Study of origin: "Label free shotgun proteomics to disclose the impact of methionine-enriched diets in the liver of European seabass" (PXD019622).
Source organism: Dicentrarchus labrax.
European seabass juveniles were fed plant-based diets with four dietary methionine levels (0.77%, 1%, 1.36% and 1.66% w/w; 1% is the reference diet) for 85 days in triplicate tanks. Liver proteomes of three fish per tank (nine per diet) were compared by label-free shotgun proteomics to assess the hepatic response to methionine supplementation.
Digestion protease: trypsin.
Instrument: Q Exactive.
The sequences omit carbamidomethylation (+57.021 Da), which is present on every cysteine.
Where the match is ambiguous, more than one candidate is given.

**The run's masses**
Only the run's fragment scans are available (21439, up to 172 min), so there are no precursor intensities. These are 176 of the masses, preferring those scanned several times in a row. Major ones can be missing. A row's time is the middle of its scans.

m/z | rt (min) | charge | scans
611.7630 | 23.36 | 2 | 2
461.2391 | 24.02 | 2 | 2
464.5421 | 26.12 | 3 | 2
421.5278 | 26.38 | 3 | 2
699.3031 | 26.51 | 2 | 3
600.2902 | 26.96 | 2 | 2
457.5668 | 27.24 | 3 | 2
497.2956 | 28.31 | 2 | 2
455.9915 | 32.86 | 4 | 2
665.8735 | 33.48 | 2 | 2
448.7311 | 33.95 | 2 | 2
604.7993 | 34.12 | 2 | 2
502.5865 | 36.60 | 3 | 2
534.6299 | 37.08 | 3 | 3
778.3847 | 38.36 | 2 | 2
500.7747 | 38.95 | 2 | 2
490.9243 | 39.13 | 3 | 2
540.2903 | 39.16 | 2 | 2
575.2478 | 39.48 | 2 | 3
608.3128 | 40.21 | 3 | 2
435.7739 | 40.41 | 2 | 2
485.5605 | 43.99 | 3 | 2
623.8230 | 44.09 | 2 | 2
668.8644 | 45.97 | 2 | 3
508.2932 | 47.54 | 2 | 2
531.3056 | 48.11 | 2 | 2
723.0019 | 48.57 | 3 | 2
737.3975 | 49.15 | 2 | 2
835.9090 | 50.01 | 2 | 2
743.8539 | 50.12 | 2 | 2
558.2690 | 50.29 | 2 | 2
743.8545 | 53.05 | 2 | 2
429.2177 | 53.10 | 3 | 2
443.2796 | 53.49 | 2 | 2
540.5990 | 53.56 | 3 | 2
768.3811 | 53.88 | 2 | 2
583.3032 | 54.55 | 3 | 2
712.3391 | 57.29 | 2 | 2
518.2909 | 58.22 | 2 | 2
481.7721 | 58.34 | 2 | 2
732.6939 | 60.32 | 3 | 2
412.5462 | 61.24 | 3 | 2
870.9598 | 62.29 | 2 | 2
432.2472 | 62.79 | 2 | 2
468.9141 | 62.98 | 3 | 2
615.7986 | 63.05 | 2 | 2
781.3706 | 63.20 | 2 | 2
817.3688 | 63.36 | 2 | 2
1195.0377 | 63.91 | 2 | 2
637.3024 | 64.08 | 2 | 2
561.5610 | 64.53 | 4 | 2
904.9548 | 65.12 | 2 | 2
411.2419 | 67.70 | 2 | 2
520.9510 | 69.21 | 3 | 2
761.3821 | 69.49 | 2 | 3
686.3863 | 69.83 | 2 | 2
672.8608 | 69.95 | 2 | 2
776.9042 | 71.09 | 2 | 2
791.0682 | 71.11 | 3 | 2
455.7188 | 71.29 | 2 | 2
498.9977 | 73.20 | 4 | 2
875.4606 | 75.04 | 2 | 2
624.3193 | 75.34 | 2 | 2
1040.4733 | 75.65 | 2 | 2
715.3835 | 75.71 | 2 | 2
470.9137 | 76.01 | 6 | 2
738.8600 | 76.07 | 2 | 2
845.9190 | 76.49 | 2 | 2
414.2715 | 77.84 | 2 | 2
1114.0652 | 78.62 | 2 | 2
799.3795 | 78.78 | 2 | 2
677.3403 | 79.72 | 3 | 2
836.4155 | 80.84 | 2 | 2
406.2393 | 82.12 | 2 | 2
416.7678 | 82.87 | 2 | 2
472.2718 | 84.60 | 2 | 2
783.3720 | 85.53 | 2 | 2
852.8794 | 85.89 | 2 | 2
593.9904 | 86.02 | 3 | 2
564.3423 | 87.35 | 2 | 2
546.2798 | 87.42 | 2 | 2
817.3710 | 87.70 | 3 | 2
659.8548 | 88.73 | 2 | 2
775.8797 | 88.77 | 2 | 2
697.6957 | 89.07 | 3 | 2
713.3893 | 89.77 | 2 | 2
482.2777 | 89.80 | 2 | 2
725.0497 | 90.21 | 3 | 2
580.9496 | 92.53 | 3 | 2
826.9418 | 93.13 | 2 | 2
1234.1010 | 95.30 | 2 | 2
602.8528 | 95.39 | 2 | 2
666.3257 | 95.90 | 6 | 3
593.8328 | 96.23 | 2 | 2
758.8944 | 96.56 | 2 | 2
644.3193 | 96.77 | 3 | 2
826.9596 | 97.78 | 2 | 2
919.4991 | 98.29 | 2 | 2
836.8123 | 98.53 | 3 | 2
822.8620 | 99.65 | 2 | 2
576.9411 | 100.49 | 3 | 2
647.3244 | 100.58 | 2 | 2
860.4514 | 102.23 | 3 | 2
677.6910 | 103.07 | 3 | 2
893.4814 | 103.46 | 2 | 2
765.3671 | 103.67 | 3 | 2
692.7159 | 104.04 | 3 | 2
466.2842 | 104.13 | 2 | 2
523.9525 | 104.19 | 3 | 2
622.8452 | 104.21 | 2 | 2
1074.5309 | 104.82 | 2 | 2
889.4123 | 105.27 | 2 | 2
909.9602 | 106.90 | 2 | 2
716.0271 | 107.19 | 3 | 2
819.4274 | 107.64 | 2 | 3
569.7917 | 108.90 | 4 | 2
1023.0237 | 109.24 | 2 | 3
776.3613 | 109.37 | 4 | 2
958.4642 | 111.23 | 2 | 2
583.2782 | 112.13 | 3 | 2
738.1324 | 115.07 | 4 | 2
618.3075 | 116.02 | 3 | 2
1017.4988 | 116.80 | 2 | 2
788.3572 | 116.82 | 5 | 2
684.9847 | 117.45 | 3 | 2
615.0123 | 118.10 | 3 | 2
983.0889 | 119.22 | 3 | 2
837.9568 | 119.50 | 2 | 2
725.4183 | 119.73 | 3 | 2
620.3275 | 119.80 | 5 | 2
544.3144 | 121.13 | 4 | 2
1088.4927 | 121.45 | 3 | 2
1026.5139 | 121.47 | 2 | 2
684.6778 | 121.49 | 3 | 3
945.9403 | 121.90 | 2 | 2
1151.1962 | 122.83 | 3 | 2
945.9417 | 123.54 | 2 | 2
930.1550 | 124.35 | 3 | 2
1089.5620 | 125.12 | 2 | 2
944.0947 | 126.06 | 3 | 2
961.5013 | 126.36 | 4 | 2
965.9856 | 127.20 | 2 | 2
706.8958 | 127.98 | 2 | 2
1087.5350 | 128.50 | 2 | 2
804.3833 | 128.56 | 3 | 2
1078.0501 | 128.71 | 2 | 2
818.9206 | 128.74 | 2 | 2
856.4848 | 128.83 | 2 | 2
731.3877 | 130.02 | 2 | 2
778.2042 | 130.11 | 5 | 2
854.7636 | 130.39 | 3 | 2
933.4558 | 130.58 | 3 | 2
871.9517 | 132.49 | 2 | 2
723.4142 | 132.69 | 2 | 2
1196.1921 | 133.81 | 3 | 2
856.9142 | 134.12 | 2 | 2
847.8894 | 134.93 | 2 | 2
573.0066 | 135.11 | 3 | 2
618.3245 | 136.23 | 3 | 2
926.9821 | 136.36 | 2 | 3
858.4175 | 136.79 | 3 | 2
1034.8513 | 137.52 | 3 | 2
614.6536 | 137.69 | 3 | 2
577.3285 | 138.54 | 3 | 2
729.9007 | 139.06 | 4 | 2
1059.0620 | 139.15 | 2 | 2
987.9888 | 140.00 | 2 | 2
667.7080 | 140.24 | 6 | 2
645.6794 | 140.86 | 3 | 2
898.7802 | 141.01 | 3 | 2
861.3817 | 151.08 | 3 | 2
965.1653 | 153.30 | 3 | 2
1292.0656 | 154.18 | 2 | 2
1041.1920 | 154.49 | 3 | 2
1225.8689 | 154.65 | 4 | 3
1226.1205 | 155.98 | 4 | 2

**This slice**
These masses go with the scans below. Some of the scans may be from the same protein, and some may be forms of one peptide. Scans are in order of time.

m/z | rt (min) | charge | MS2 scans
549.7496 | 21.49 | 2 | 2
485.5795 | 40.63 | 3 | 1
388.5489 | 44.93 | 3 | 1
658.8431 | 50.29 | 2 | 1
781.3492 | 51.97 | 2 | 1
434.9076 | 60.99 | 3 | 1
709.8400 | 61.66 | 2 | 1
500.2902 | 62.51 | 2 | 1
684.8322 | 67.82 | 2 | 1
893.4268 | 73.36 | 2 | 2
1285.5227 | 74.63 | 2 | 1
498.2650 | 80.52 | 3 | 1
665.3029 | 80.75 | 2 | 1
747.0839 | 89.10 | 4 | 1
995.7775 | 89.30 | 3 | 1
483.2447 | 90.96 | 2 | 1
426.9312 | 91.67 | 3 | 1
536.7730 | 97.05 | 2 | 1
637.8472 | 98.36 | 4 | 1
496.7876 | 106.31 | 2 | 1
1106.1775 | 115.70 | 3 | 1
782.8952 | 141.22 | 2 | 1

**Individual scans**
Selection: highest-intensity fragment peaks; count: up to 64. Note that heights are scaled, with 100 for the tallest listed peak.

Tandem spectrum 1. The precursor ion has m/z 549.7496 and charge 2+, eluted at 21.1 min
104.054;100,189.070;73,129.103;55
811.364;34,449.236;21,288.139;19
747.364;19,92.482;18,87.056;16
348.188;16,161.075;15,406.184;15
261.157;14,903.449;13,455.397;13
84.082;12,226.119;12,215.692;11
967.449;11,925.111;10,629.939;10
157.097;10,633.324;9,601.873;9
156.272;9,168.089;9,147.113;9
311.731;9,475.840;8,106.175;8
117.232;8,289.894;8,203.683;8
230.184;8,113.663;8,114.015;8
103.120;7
Candidate: MGVNM[+15.9949]TTSNK [0.99]
From: Pyrroline-5-carboxylate reductase (pycr1b, A0A8C4GR59)
Fragment assignments:
immonium K-NH3	84.082
immonium N	87.056
immonium M	104.054
y1-H2O	129.103
y1	147.113
int(GV)	157.097
a2	161.075
b2	189.070
y2	261.157
b3	288.139
y3	348.188
y7²⁺	406.184
y4	449.236
y6-CH4SO	633.324
y7-CH4SO	747.364
y7	811.364
y9-CH4SO	903.449
y9	967.449

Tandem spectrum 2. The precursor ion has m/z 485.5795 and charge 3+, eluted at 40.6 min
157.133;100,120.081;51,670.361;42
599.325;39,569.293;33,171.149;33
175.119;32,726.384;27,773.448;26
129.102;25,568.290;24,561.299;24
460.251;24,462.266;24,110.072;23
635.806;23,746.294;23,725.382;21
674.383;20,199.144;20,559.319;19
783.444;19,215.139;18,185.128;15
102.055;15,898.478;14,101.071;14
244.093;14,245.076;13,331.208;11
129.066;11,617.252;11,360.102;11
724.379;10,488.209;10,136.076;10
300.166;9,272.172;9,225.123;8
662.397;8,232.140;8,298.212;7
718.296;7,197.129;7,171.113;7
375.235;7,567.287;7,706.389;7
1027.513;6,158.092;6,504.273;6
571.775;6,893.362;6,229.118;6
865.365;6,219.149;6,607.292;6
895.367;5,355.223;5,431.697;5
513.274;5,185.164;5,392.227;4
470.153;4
Candidate: AIGADEDLAHSSIR [0.99]
From: Cysteine desulfurase (A0A8P4KBS6)
Fragment assignments:
immonium E	102.055
immonium H	110.072
a2	157.133
y1-NH3	158.092
y1	175.119
b2	185.128
int(GAD)	244.093
y5²⁺	300.166
int(DED)	360.102
y3	375.235
y7²⁺	392.227
y4	462.266
y10²⁺	571.775
y5	599.325
y11²⁺	607.292
y12²⁺	635.806
y6	670.361
y7	783.444
y8	898.478
y9	1027.513

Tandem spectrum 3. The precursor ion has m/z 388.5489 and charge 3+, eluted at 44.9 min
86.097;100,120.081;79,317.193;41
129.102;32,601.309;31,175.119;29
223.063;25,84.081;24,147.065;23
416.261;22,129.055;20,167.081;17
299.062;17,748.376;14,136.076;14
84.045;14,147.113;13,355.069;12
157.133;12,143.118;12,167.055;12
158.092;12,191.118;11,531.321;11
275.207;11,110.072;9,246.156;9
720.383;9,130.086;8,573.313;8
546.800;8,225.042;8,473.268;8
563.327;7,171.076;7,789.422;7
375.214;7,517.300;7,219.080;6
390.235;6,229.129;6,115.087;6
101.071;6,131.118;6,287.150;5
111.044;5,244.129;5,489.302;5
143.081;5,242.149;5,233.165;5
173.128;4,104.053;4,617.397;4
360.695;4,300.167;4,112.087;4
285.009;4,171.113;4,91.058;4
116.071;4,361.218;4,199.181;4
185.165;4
Candidate: AFRPEFVAAR [0.99]
From: VPS35 endosomal protein-sorting factor-like (vps35l, A0A8C4HFX5)
Fragment assignments:
immonium E-H2O	84.045
immonium R-NH3	112.087
immonium F	120.081
y1-NH3	158.092
y1	175.119
a2	191.118
y2-NH3	229.129
int(VAA)	242.149
y2	246.156
y3-NH3	300.167
y3	317.193
b3	375.214
y4	416.261
y8²⁺	473.268
y9²⁺	546.800
y5	563.327
a5	573.313
b5	601.309
a6	720.383
b6	748.376
y7	789.422

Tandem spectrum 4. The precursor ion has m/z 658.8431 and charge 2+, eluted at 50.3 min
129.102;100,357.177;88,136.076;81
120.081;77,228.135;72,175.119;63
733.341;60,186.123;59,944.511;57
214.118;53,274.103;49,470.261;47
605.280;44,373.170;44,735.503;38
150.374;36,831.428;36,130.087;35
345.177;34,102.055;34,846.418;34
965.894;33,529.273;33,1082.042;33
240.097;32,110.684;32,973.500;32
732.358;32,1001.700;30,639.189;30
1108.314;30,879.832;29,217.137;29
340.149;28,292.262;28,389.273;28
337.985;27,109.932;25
Candidate: TDGVIVTNDNLR [0.90]
From: KH and NYN domain containing (khnyn, A0A8P4KNA1)
Fragment assignments:
y1	175.119
b3	274.103
a4	345.177
b4	373.170
y6	732.358
y7	831.428
y8	944.511

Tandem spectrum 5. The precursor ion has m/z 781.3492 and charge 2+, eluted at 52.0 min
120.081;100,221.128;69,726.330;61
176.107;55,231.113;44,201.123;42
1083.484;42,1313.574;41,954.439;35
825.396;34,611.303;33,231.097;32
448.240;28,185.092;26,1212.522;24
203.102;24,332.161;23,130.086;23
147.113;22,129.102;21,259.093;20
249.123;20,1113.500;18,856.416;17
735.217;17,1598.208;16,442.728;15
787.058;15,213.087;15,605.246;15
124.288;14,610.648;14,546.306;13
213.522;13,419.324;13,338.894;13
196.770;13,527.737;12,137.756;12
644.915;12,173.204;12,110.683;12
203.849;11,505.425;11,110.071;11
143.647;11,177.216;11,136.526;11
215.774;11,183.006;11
Candidate: FTTEEEVDYTAEK [0.99]
From: Cysteine desulfurase (A0A8P4KBS6)
Fragment assignments:
immonium F	120.081
y1-H2O	129.102
y1-NH3	130.086
y1	147.113
int(TT-H2O)	185.092
int(TT)	203.102
int(TE-H2O)	213.087
a2	221.128
int(TE)	231.097
b2-H2O	231.113
b2	249.123
int(EE)	259.093
b3-H2O	332.161
y4	448.240
y5	611.303
y6	726.330
y7	825.396
y8	954.439
y9	1083.484
y10	1212.522
y11	1313.574

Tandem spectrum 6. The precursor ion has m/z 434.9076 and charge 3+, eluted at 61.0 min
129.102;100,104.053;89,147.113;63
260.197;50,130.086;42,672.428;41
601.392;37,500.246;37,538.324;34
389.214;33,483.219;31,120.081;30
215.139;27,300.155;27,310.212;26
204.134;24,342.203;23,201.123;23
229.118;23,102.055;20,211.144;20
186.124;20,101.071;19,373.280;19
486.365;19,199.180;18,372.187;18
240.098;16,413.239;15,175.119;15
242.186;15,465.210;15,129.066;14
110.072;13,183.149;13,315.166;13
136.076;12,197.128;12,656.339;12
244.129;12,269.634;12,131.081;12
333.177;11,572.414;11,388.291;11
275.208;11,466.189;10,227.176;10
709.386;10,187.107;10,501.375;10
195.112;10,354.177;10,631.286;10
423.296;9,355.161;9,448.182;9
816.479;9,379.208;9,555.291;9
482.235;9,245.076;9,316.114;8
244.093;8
Candidate: KDQQMADLILK [0.99]
From: Serotransferrin (C3TVB1)
Fragment assignments:
immonium Q	101.071
immonium M	104.053
y1-H2O	129.102
y1-NH3	130.086
y1	147.113
y2-H2O	242.186
b2	244.129
y2	260.197
int(ADL)	300.155
int(DLI)	342.203
b3-H2O	354.177
b3-NH3	355.161
b3	372.187
y3	373.280
int(ADLI)	413.239
b4-H2O	482.235
b4-NH3	483.219
y4	486.365
b4	500.246
y5	601.392
b5	631.286
y6	672.428
Looks chimeric with: LEQLDEALLKK/3 at m/z 433.92, with y2 275.208, y3 388.291, y4 501.375, y5 572.414, y7 816.479

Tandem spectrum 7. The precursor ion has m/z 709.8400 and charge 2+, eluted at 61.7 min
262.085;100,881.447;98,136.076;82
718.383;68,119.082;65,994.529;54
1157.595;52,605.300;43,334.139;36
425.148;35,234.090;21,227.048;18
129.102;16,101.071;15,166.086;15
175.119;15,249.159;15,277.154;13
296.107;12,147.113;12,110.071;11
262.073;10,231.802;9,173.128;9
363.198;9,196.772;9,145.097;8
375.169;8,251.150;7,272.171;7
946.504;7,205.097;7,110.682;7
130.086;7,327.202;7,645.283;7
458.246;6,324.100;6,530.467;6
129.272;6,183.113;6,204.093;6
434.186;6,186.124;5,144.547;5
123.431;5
Candidate: TCYLYLNQTSR [0.99]
From: Squalene synthase (fdft1, A0A8C4F7X0)
Fragment assignments:
immonium Q	101.071
immonium Y	136.076
y1	175.119
a2	234.090
int(YL-CO)	249.159
b2	262.085
int(YL)	277.154
int(CY-CO)	296.107
int(CY)	324.100
y3	363.198
b3	425.148
y5	605.300
y6	718.383
y7	881.447
y8	994.529
y9	1157.595

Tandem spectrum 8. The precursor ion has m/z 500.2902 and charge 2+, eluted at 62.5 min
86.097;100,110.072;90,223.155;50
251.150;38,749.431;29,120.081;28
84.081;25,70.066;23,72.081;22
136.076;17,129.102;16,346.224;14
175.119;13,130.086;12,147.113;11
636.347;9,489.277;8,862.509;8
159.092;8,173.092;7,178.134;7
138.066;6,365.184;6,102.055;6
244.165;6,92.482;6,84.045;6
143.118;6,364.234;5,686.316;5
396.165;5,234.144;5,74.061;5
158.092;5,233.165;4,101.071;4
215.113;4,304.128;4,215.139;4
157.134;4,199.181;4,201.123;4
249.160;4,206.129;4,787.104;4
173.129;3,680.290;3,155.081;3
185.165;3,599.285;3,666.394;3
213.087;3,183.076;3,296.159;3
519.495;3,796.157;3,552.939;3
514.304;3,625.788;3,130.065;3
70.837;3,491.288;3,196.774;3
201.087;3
Candidate: HLLFGSLGR [0.99]
From: VPS35 endosomal protein-sorting factor-like (vps35l, A0A8C4HFX5)
Fragment assignments:
immonium L/I	86.097
immonium H	110.072
immonium F	120.081
y1-NH3	158.092
int(SL-CO)	173.129
y1	175.119
int(SL)	201.123
y2-NH3	215.113
a2	223.155
b2	251.150
b3-H2O	346.224
b3	364.234
y5	489.277
parent-H2O²⁺	491.288
y6	636.347
y7	749.431
y8	862.509

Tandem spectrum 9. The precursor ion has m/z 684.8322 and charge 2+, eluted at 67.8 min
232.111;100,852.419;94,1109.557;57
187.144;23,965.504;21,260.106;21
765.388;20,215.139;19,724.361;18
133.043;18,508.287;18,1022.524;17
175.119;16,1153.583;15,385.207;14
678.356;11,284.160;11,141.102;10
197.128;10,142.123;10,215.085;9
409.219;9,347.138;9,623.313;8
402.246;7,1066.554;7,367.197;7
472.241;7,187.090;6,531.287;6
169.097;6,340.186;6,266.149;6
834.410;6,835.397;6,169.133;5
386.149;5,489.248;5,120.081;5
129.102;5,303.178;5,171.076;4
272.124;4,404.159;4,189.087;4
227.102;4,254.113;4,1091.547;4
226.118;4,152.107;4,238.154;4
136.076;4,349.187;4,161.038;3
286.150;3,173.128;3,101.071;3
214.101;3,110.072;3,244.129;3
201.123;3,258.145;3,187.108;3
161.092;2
Candidate: CVSGLQTDVSFR [0.99]
From: Complement component 5 (A0A8P4K0Z8)
Fragment assignments:
immonium Q	101.071
immonium F	120.081
a1	133.043
int(VS-H2O)	169.097
y1	175.119
int(VS)	187.108
int(VSG-H2O)	226.118
a2	232.111
int(VSG)	244.129
int(SGL)	258.145
b2	260.106
b3	347.138
b4-H2O	386.149
b4	404.159
y3	409.219
y4	508.287
y5	623.313
y6	724.361
y7-H2O	834.410
y7-NH3	835.397
y7	852.419
y8	965.504
y9	1022.524
y10-H2O	1091.547
y10	1109.557

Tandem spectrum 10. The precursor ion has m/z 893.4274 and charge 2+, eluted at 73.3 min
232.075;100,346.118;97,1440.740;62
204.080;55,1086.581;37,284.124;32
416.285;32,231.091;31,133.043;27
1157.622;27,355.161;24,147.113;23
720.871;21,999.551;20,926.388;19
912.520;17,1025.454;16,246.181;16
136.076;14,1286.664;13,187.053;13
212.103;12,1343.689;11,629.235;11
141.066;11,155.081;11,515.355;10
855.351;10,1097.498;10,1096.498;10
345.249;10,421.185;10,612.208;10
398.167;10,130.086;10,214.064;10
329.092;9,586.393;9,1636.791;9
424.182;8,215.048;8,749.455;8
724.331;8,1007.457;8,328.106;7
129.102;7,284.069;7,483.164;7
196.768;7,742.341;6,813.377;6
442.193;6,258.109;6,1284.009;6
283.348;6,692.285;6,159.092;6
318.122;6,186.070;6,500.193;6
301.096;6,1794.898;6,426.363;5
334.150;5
Candidate: CANPGEASSYYAVAVVK [0.99]
From: Serotransferrin (C3TVB1)
Fragment assignments:
y1-H2O	129.102
y1-NH3	130.086
a1	133.043
immonium Y	136.076
y1	147.113
int(PG)	155.081
a2	204.080
int(NP)	212.103
b2-H2O	214.064
b2	232.075
y2	246.181
int(GEA)	258.109
int(PGE)	284.124
a3	318.122
b3-H2O	328.106
b3-NH3	329.092
y3	345.249
b3	346.118
int(PGEA)	355.161
int(NPGE)	398.167
y4	416.285
int(PGEAS)	442.193
b5-NH3	483.164
b5	500.193
y5	515.355
y6	586.393
b6-NH3	612.208
b6	629.235
y14²⁺	720.871
y7	749.455
y8	912.520
y9	999.551
y10	1086.581
y11	1157.622
y12	1286.664
y13	1343.689
y14	1440.740

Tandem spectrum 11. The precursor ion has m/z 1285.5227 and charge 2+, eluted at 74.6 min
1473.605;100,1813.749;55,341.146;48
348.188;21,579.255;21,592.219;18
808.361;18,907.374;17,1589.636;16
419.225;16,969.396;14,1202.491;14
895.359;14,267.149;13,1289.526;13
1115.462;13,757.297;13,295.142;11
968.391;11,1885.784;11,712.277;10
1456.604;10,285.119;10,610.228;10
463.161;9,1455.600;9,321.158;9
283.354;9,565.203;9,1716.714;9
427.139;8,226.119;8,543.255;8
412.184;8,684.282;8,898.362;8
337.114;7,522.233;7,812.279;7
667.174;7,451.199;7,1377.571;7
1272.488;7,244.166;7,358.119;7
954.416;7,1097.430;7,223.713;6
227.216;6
Candidate: FFSSGCAPGADPSSSFCTQCAGSGK [0.99]
From: Serotransferrin (C3TVB1)
Fragment assignments:
int(APG)	226.119
a2	267.149
b2	295.142
int(PGAD)	341.146
y4	348.188
y5	419.225
b4-H2O	451.199
y6	579.255
b7	757.297
y8	808.361
y18²⁺	907.374
y9	968.391
b11	1097.430
y10	1115.462
y11	1202.491
y12-NH3	1272.488
y12	1289.526
y14	1473.605
y18	1813.749

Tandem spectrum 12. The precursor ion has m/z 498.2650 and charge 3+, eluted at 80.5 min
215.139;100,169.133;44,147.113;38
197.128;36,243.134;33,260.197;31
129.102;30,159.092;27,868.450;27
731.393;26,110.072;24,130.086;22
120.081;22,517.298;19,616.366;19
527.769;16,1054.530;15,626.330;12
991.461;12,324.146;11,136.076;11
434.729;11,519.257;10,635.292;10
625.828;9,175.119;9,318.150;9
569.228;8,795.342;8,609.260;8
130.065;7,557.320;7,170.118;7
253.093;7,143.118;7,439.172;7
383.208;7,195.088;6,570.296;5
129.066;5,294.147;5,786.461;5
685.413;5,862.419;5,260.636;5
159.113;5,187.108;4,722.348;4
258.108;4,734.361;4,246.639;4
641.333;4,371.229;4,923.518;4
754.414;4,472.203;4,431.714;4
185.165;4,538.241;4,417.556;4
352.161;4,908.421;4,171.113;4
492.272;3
Candidate: LEPVWHDVGAELK [0.99]
From: protein disulfide-isomerase (LOC127369372, A0A8C4HFY3)
Fragment assignments:
immonium H	110.072
int(GA)	129.066
y1-H2O	129.102
y1-NH3	130.086
y1	147.113
immonium W	159.092
int(PV-CO)	169.133
int(PV)	197.128
a2	215.139
b2	243.134
int(HD)	253.093
int(GAE)	258.108
y2	260.197
int(WH)	324.146
int(HDV)	352.161
y3-H2O	371.229
int(PVW)	383.208
y11³⁺	417.556
y8²⁺	434.729
int(WHD)	439.172
y5	517.298
y9-NH3²⁺	519.257
y9²⁺	527.769
int(VWHD)	538.241
y6	616.366
y11²⁺	625.828
y11²⁺ 13C	626.330
int(PVWHD)	635.292
y7	731.393
int(PVWHDV)	734.361
y8	868.450
y9	1054.530

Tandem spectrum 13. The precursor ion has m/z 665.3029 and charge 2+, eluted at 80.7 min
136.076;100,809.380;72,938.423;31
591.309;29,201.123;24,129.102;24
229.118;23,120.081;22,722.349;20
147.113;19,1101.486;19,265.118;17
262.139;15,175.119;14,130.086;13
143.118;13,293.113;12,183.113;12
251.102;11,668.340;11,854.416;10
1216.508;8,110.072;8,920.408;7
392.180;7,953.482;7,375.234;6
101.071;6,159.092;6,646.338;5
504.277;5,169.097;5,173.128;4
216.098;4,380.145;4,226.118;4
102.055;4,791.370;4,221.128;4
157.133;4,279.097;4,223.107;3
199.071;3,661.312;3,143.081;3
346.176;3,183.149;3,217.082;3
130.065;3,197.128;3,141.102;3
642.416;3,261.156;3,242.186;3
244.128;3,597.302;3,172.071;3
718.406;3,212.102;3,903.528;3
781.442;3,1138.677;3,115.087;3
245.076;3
Candidate: LDYESMSESLR [0.99]
From: Squalene synthase (fdft1, A0A8C4F7X0)
Fragment assignments:
immonium E	102.055
immonium Y	136.076
y1	175.119
int(ES-H2O)	199.071
a2	201.123
int(ES)	217.082
b2	229.118
int(DY-CO)	251.102
int(YE-CO)	265.118
int(DY)	279.097
int(YE)	293.113
y3	375.234
int(YES)	380.145
b3	392.180
y4	504.277
y5	591.309
y6	722.349
y7-H2O	791.370
y7	809.380
y8-H2O	920.408
y8	938.423
y9	1101.486
y10	1216.508
Looks chimeric with: SSFKFAWVLDK/2 at m/z 664.36, with y1 147.113, y2 262.139, b5 597.302, b6 668.340, b7 854.416, b8 953.482

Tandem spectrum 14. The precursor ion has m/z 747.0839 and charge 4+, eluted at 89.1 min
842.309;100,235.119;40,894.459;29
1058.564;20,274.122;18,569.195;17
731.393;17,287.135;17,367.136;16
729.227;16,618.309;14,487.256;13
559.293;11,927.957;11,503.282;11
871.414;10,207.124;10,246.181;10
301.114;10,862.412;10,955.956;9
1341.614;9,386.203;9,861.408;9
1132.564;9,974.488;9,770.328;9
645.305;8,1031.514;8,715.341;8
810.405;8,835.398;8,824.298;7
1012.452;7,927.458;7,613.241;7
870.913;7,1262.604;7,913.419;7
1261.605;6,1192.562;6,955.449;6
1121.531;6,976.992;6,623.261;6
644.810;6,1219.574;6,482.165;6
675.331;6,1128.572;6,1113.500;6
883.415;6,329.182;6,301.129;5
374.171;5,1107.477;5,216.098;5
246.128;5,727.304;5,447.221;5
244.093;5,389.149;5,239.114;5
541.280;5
Candidate: LCSDHNDPHLCDFIETHYLDEQVK [0.99]
From: Ferritin (LOC127351862, A0A8C4I394)
Fragment assignments:
a2	246.128
y2	246.181
b2	274.122
int(DHN)	367.136
int(LCD)	389.149
int(DHND)	482.165
y4	503.282
b5	613.241
y5	618.309
int(PHLCD)	623.261
y17³⁺	715.341
y6	731.393
int(PHLCDF)	770.328
b7-H2O	824.298
b7	842.309
y7	894.459
y15²⁺	955.449
y15²⁺ 13C	955.956
y8	1031.514
y9	1132.564
y10	1261.605
y10 13C	1262.604

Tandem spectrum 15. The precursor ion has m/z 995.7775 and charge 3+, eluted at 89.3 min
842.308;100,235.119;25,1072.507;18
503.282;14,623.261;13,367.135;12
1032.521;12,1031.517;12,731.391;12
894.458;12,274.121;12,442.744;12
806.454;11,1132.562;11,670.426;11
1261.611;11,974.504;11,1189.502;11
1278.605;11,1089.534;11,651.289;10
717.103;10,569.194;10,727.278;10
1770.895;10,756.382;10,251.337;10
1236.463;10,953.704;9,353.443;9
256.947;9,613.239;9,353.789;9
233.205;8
Same neutral mass as scan 14, in a different charge state and at about the same time. Shared peaks include that scan's b5, b7, y4, y6, y7, y8, y9 and y10.
Candidate: LCSDHNDPHLCDFIETHYLDEQVK [0.90]
From: Ferritin (LOC127351862, A0A8C4I394)
Fragment assignments:
int(PH)	235.119
b2	274.121
int(DHN)	367.135
y4	503.282
b5	613.239
int(PHLCD)	623.261
b6	727.278
y6	731.391
b7	842.308
y7	894.458
y8	1031.517
y8 13C	1032.521
y17²⁺	1072.507
y9	1132.562
b10	1189.502
y10	1261.611

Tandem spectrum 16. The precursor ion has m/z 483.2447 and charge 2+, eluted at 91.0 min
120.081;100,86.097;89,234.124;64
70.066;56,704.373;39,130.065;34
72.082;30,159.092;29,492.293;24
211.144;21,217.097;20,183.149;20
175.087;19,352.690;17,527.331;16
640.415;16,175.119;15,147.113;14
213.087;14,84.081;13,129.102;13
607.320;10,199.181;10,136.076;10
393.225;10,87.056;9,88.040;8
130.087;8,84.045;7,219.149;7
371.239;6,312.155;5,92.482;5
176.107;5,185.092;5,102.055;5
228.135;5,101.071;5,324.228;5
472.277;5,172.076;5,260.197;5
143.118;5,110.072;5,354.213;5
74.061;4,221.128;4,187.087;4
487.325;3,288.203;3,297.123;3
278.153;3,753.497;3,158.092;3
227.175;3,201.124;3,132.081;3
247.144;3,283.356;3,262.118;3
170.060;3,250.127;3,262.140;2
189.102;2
Candidate: NFPDVFAR [0.99]
From: Density-regulated protein (denr, A0A8P4KLF0)
Fragment assignments:
immonium P	70.066
immonium V	72.082
a1	87.056
immonium D	88.040
immonium F	120.081
y1-NH3	158.092
y1	175.119
int(PD-CO)	185.092
int(PD)	213.087
int(VF-CO)	219.149
a2	234.124
int(VF)	247.144
b2	262.118
int(PDV)	312.155
y6²⁺	352.690
y3	393.225
y4	492.293
y5	607.320
y6	704.373

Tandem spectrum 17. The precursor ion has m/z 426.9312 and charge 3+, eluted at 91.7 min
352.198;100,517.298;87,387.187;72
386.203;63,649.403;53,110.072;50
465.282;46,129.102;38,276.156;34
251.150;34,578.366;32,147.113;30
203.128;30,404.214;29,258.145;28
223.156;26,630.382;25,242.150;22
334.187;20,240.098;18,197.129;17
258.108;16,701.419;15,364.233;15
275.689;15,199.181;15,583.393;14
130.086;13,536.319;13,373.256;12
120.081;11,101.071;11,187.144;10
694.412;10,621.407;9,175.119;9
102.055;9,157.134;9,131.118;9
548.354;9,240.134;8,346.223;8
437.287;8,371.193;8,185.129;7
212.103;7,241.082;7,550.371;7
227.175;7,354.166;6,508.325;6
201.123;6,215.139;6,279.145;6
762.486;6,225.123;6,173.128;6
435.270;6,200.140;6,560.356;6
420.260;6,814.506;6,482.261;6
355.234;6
Candidate: TLHILALIQEK [0.99]
From: Squalene synthase (fdft1, A0A8C4F7X0)
Fragment assignments:
immonium Q	101.071
immonium E	102.055
immonium H	110.072
y1-H2O	129.102
y1-NH3	130.086
y1	147.113
int(LA-CO)	157.134
int(LA)	185.129
a2	187.144
b2-H2O	197.129
int(IL-CO)	199.181
b2	215.139
int(LH-CO)	223.156
int(IL)	227.175
int(QE-H2O)	240.098
int(IQ)	242.150
int(LH)	251.150
int(QE)	258.108
y2-H2O	258.145
y2	276.156
b3-H2O	334.187
b3	352.198
int(LIQ)	355.234
int(LHI)	364.233
int(IQE)	371.193
y3-H2O	386.203
y3-NH3	387.187
y3	404.214
int(HILA)	435.270
a4	437.287
b4	465.282
y4	517.298
a5	550.371
b5-H2O	560.356
b5	578.366
a6	621.407
y5	630.382
b6	649.403
y6	701.419
b7	762.486
y7	814.506

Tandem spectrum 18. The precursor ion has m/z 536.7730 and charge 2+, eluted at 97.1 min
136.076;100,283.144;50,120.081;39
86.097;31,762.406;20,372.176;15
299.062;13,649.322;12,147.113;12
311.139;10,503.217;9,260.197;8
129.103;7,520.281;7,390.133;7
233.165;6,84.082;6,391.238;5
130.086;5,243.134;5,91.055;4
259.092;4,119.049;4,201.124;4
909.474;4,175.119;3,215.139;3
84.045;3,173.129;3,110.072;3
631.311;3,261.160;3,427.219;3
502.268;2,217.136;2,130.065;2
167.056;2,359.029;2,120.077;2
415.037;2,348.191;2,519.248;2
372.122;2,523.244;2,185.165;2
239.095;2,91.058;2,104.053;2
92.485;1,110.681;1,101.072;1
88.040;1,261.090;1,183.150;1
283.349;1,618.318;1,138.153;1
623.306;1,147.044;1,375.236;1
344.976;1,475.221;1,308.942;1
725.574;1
Candidate: YFIEEMIK [0.99]
From: UDP-glucose 4-epimerase (zbtb8a, A0A8C4DCH4)
Fragment assignments:
immonium E-H2O	84.045
immonium K-NH3	84.082
immonium L/I	86.097
immonium M	104.053
immonium F	120.081
y1-H2O	129.103
y1-NH3	130.086
immonium Y	136.076
y1	147.113
int(IE-CO)	215.139
int(FI-CO)	233.165
int(IE)	243.134
int(EE)	259.092
y2	260.197
int(EM)	261.090
int(FI)	261.160
a2	283.144
b2	311.139
int(EEM-H2O)	372.122
int(IEE)	372.176
int(EEM)	390.133
y3	391.238
y4-H2O	502.268
int(IEEM)	503.217
int(FIEE)	519.248
y4	520.281
y5-H2O	631.311
y5	649.322
y6	762.406
y7	909.474

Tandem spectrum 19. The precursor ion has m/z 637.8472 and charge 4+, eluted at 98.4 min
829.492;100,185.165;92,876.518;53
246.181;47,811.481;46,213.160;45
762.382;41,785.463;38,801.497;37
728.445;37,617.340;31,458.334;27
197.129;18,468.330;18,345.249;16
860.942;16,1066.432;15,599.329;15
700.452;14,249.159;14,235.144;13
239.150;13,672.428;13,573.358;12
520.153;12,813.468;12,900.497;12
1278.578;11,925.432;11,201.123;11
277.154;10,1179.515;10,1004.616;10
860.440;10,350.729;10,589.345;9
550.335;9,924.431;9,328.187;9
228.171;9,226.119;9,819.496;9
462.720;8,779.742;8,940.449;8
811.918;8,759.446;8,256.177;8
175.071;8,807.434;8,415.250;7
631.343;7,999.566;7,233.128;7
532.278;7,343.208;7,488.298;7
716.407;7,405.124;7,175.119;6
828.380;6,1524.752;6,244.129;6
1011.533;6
Candidate: LVVRPYTPVSSDDDKGFVDLVVK [0.99]
From: NADH-cytochrome b5 reductase (LOC127359285, A0A8C4I1R2)
Fragment assignments:
int(SS)	175.071
a2	185.165
int(PV)	197.129
b2	213.160
y2-H2O	228.171
int(DK)	244.129
y2	246.181
int(VR)	256.177
int(VDL)	328.187
y3	345.249
int(SSDD)	405.124
b7²⁺	415.250
y4	458.334
b4	468.330
y5	573.358
y6	672.428
a6	700.452
b6	728.445
y14²⁺	762.382
a7	801.497
b7-H2O	811.481
y15²⁺	811.918
y7	819.496
b7	829.492
y16²⁺	860.440
y16²⁺ 13C	860.942
y8	876.518
y9	1004.616

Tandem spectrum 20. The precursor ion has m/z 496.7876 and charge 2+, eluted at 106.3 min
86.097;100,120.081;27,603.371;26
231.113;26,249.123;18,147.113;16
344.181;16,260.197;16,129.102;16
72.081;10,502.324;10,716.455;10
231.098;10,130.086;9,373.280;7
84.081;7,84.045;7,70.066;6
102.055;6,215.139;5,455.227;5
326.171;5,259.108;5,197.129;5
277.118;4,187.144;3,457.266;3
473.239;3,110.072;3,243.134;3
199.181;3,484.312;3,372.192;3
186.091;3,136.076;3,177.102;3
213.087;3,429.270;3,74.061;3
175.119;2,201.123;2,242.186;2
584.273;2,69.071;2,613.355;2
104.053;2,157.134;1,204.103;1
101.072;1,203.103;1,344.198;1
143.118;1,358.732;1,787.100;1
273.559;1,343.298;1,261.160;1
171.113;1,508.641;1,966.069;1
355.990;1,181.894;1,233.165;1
Candidate: EFLTEILK [0.99]
From: RING-type E3 ubiquitin transferase (trim25, A0A8C4F4N8)
Fragment assignments:
immonium T	74.061
immonium E-H2O	84.045
immonium K-NH3	84.081
immonium L/I	86.097
a1	102.055
immonium F	120.081
y1-H2O	129.102
y1-NH3	130.086
y1	147.113
int(LT-CO)	187.144
int(LT-H2O)	197.129
int(TE-CO)	203.103
int(TE-H2O)	213.087
int(LT)	215.139
int(TE)	231.098
int(FL-CO)	233.165
y2-H2O	242.186
int(EI)	243.134
a2	249.123
b2-H2O	259.108
y2	260.197
int(FL)	261.160
b2	277.118
int(LTE-H2O)	326.171
int(LTE)	344.181
y6²⁺	358.732
b3-H2O	372.192
y3	373.280
int(LTEI)	457.266
b4-H2O	473.239
y4-H2O	484.312
y4	502.324
y5	603.371
y6	716.455

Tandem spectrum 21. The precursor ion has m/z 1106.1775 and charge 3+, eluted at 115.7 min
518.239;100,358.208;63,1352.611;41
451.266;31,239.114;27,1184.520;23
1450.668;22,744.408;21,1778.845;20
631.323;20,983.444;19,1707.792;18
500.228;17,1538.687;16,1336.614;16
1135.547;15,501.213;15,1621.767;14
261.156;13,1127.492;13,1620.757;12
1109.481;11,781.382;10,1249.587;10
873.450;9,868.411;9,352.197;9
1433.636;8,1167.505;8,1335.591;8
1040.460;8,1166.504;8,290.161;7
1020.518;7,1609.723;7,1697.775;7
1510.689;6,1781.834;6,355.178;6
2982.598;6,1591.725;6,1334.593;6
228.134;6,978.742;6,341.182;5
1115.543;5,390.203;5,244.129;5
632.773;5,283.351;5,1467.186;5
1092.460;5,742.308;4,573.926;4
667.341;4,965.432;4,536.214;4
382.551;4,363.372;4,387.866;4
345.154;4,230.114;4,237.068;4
Candidate: HTIVSENSDGSGPAWASGLNSNDFELICPNK [0.99]
From: Serotransferrin (C3TVB1)
Fragment assignments:
int(LN)	228.134
b2	239.114
y2-NH3	244.129
y2	261.156
y3-NH3	341.182
int(WAS)	345.154
b3	352.197
int(PAW)	355.178
y3	358.208
int(FEL)	390.203
b4	451.266
y4-H2O	500.228
y4-NH3	501.213
y4	518.239
y5	631.323
b13-NH3²⁺	632.773
b6	667.341
y6	744.408
b7	781.382
b8	868.411
y7	873.450
b9-H2O	965.432
b9	983.444
y8	1020.518
b10	1040.460
b11-H2O	1109.481
b11	1127.492
y9	1135.547
b12-H2O	1166.504
b12-H2O 13C	1167.505
b12	1184.520
y10	1249.587
b14-H2O	1334.593
b14-NH3	1335.591
y11	1336.614
b14	1352.611
y27²⁺	1433.636
y12	1450.668
a15	1510.689
b15	1538.687
b16-H2O	1591.725
b16	1609.723
y14	1620.757
y14 13C	1621.767
y15	1707.792
y16	1778.845

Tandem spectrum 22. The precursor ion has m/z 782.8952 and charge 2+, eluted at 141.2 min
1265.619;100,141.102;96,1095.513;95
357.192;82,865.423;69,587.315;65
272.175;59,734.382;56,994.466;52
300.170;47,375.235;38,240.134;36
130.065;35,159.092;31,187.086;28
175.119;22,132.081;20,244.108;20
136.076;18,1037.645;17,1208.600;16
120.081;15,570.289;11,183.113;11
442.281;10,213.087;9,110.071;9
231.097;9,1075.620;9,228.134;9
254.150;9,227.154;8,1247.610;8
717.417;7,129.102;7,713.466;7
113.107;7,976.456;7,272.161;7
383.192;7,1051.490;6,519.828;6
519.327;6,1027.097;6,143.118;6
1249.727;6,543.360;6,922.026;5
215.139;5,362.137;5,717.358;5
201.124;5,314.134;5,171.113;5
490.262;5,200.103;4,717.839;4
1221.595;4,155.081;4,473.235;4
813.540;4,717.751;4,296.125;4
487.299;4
Candidate: LWGLTEMFPDTVR [0.99]
From: Mitochondrial import receptor subunit TOM22 homolog (A0A8P4GHW8)
Fragment assignments:
immonium F	120.081
int(GL-CO)	143.118
immonium W	159.092
int(GL)	171.113
y1	175.119
int(TV-H2O)	183.113
int(TV)	201.124
int(PD)	213.087
int(LT)	215.139
int(TE)	231.097
int(WG)	244.108
int(GLT-H2O)	254.150
int(GLT)	272.161
a2	272.175
int(PDT-H2O)	296.125
b2	300.170
int(PDT)	314.134
b3	357.192
int(TEM)	362.137
y3	375.235
y4-NH3	473.235
y4	490.262
y5-NH3	570.289
y5	587.315
y6-NH3	717.358
y12-NH3²⁺	717.839
y6	734.382
y7	865.423
y8-H2O	976.456
y8	994.466
y9	1095.513
y10	1208.600
y11-H2O	1247.610
y11	1265.619

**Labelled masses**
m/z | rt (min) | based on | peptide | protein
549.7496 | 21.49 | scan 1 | MGVNM[+15.9949]TTSNK | pycr1b
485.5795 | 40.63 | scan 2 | AIGADEDLAHSSIR | Cysteine desulfurase (A0A8P4KBS6)
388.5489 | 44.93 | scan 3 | AFRPEFVAAR | vps35l
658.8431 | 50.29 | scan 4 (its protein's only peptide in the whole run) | TDGVIVTNDNLR | khnyn (rests on one peptide)
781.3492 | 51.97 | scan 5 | FTTEEEVDYTAEK | Cysteine desulfurase (A0A8P4KBS6)
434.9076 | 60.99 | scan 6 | KDQQMADLILK | Serotransferrin (C3TVB1)
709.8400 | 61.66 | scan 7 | TCYLYLNQTSR | fdft1
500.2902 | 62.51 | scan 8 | HLLFGSLGR | vps35l
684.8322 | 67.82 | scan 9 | CVSGLQTDVSFR | Complement component 5 (A0A8P4K0Z8)
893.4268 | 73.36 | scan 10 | CANPGEASSYYAVAVVK | Serotransferrin (C3TVB1)
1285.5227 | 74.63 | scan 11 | FFSSGCAPGADPSSSFCTQCAGSGK | Serotransferrin (C3TVB1)
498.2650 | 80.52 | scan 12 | LEPVWHDVGAELK | protein disulfide-isomerase (A0A8C4HFY3)
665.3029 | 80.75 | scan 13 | LDYESMSESLR | fdft1
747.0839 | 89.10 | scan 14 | LCSDHNDPHLCDFIETHYLDEQVK | Ferritin (A0A8C4I394)
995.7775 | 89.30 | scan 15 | LCSDHNDPHLCDFIETHYLDEQVK | Ferritin (A0A8C4I394)
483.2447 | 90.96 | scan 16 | NFPDVFAR | denr
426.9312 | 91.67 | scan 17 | TLHILALIQEK | fdft1
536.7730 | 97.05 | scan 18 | YFIEEMIK | zbtb8a
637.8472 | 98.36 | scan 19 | LVVRPYTPVSSDDDKGFVDLVVK | NADH-cytochrome b5 reductase (A0A8C4I1R2)
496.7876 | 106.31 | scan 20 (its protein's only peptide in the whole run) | EFLTEILK | trim25 (rests on one peptide)
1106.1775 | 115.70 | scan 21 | HTIVSENSDGSGPAWASGLNSNDFELICPNK | Serotransferrin (C3TVB1)
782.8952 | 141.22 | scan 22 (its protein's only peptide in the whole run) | LWGLTEMFPDTVR | Mitochondrial import receptor subunit TOM22 homolog (A0A8P4GHW8) (rests on one peptide)

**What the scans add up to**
- Scans 2 and 5: 2 peptides of Cysteine desulfurase (A0A8P4KBS6). These scans cover residues 372-385 and 391-403 of its 435 residues.
- Scans 3 and 8: 2 peptides of VPS35 endosomal protein-sorting factor-like (vps35l, A0A8C4HFX5). These scans cover residues 495-504 and 523-531 of its 1037 residues.
- Scans 6, 10, 11 and 21: 4 peptides of Serotransferrin (C3TVB1). These scans cover residues 263-273, 420-436, 481-505 and 543-573 of its 691 residues.
- Scans 7, 13 and 17: 3 peptides of Squalene synthase (fdft1, A0A8C4F7X0). These scans cover residues 31-52 and 359-369 of its 422 residues.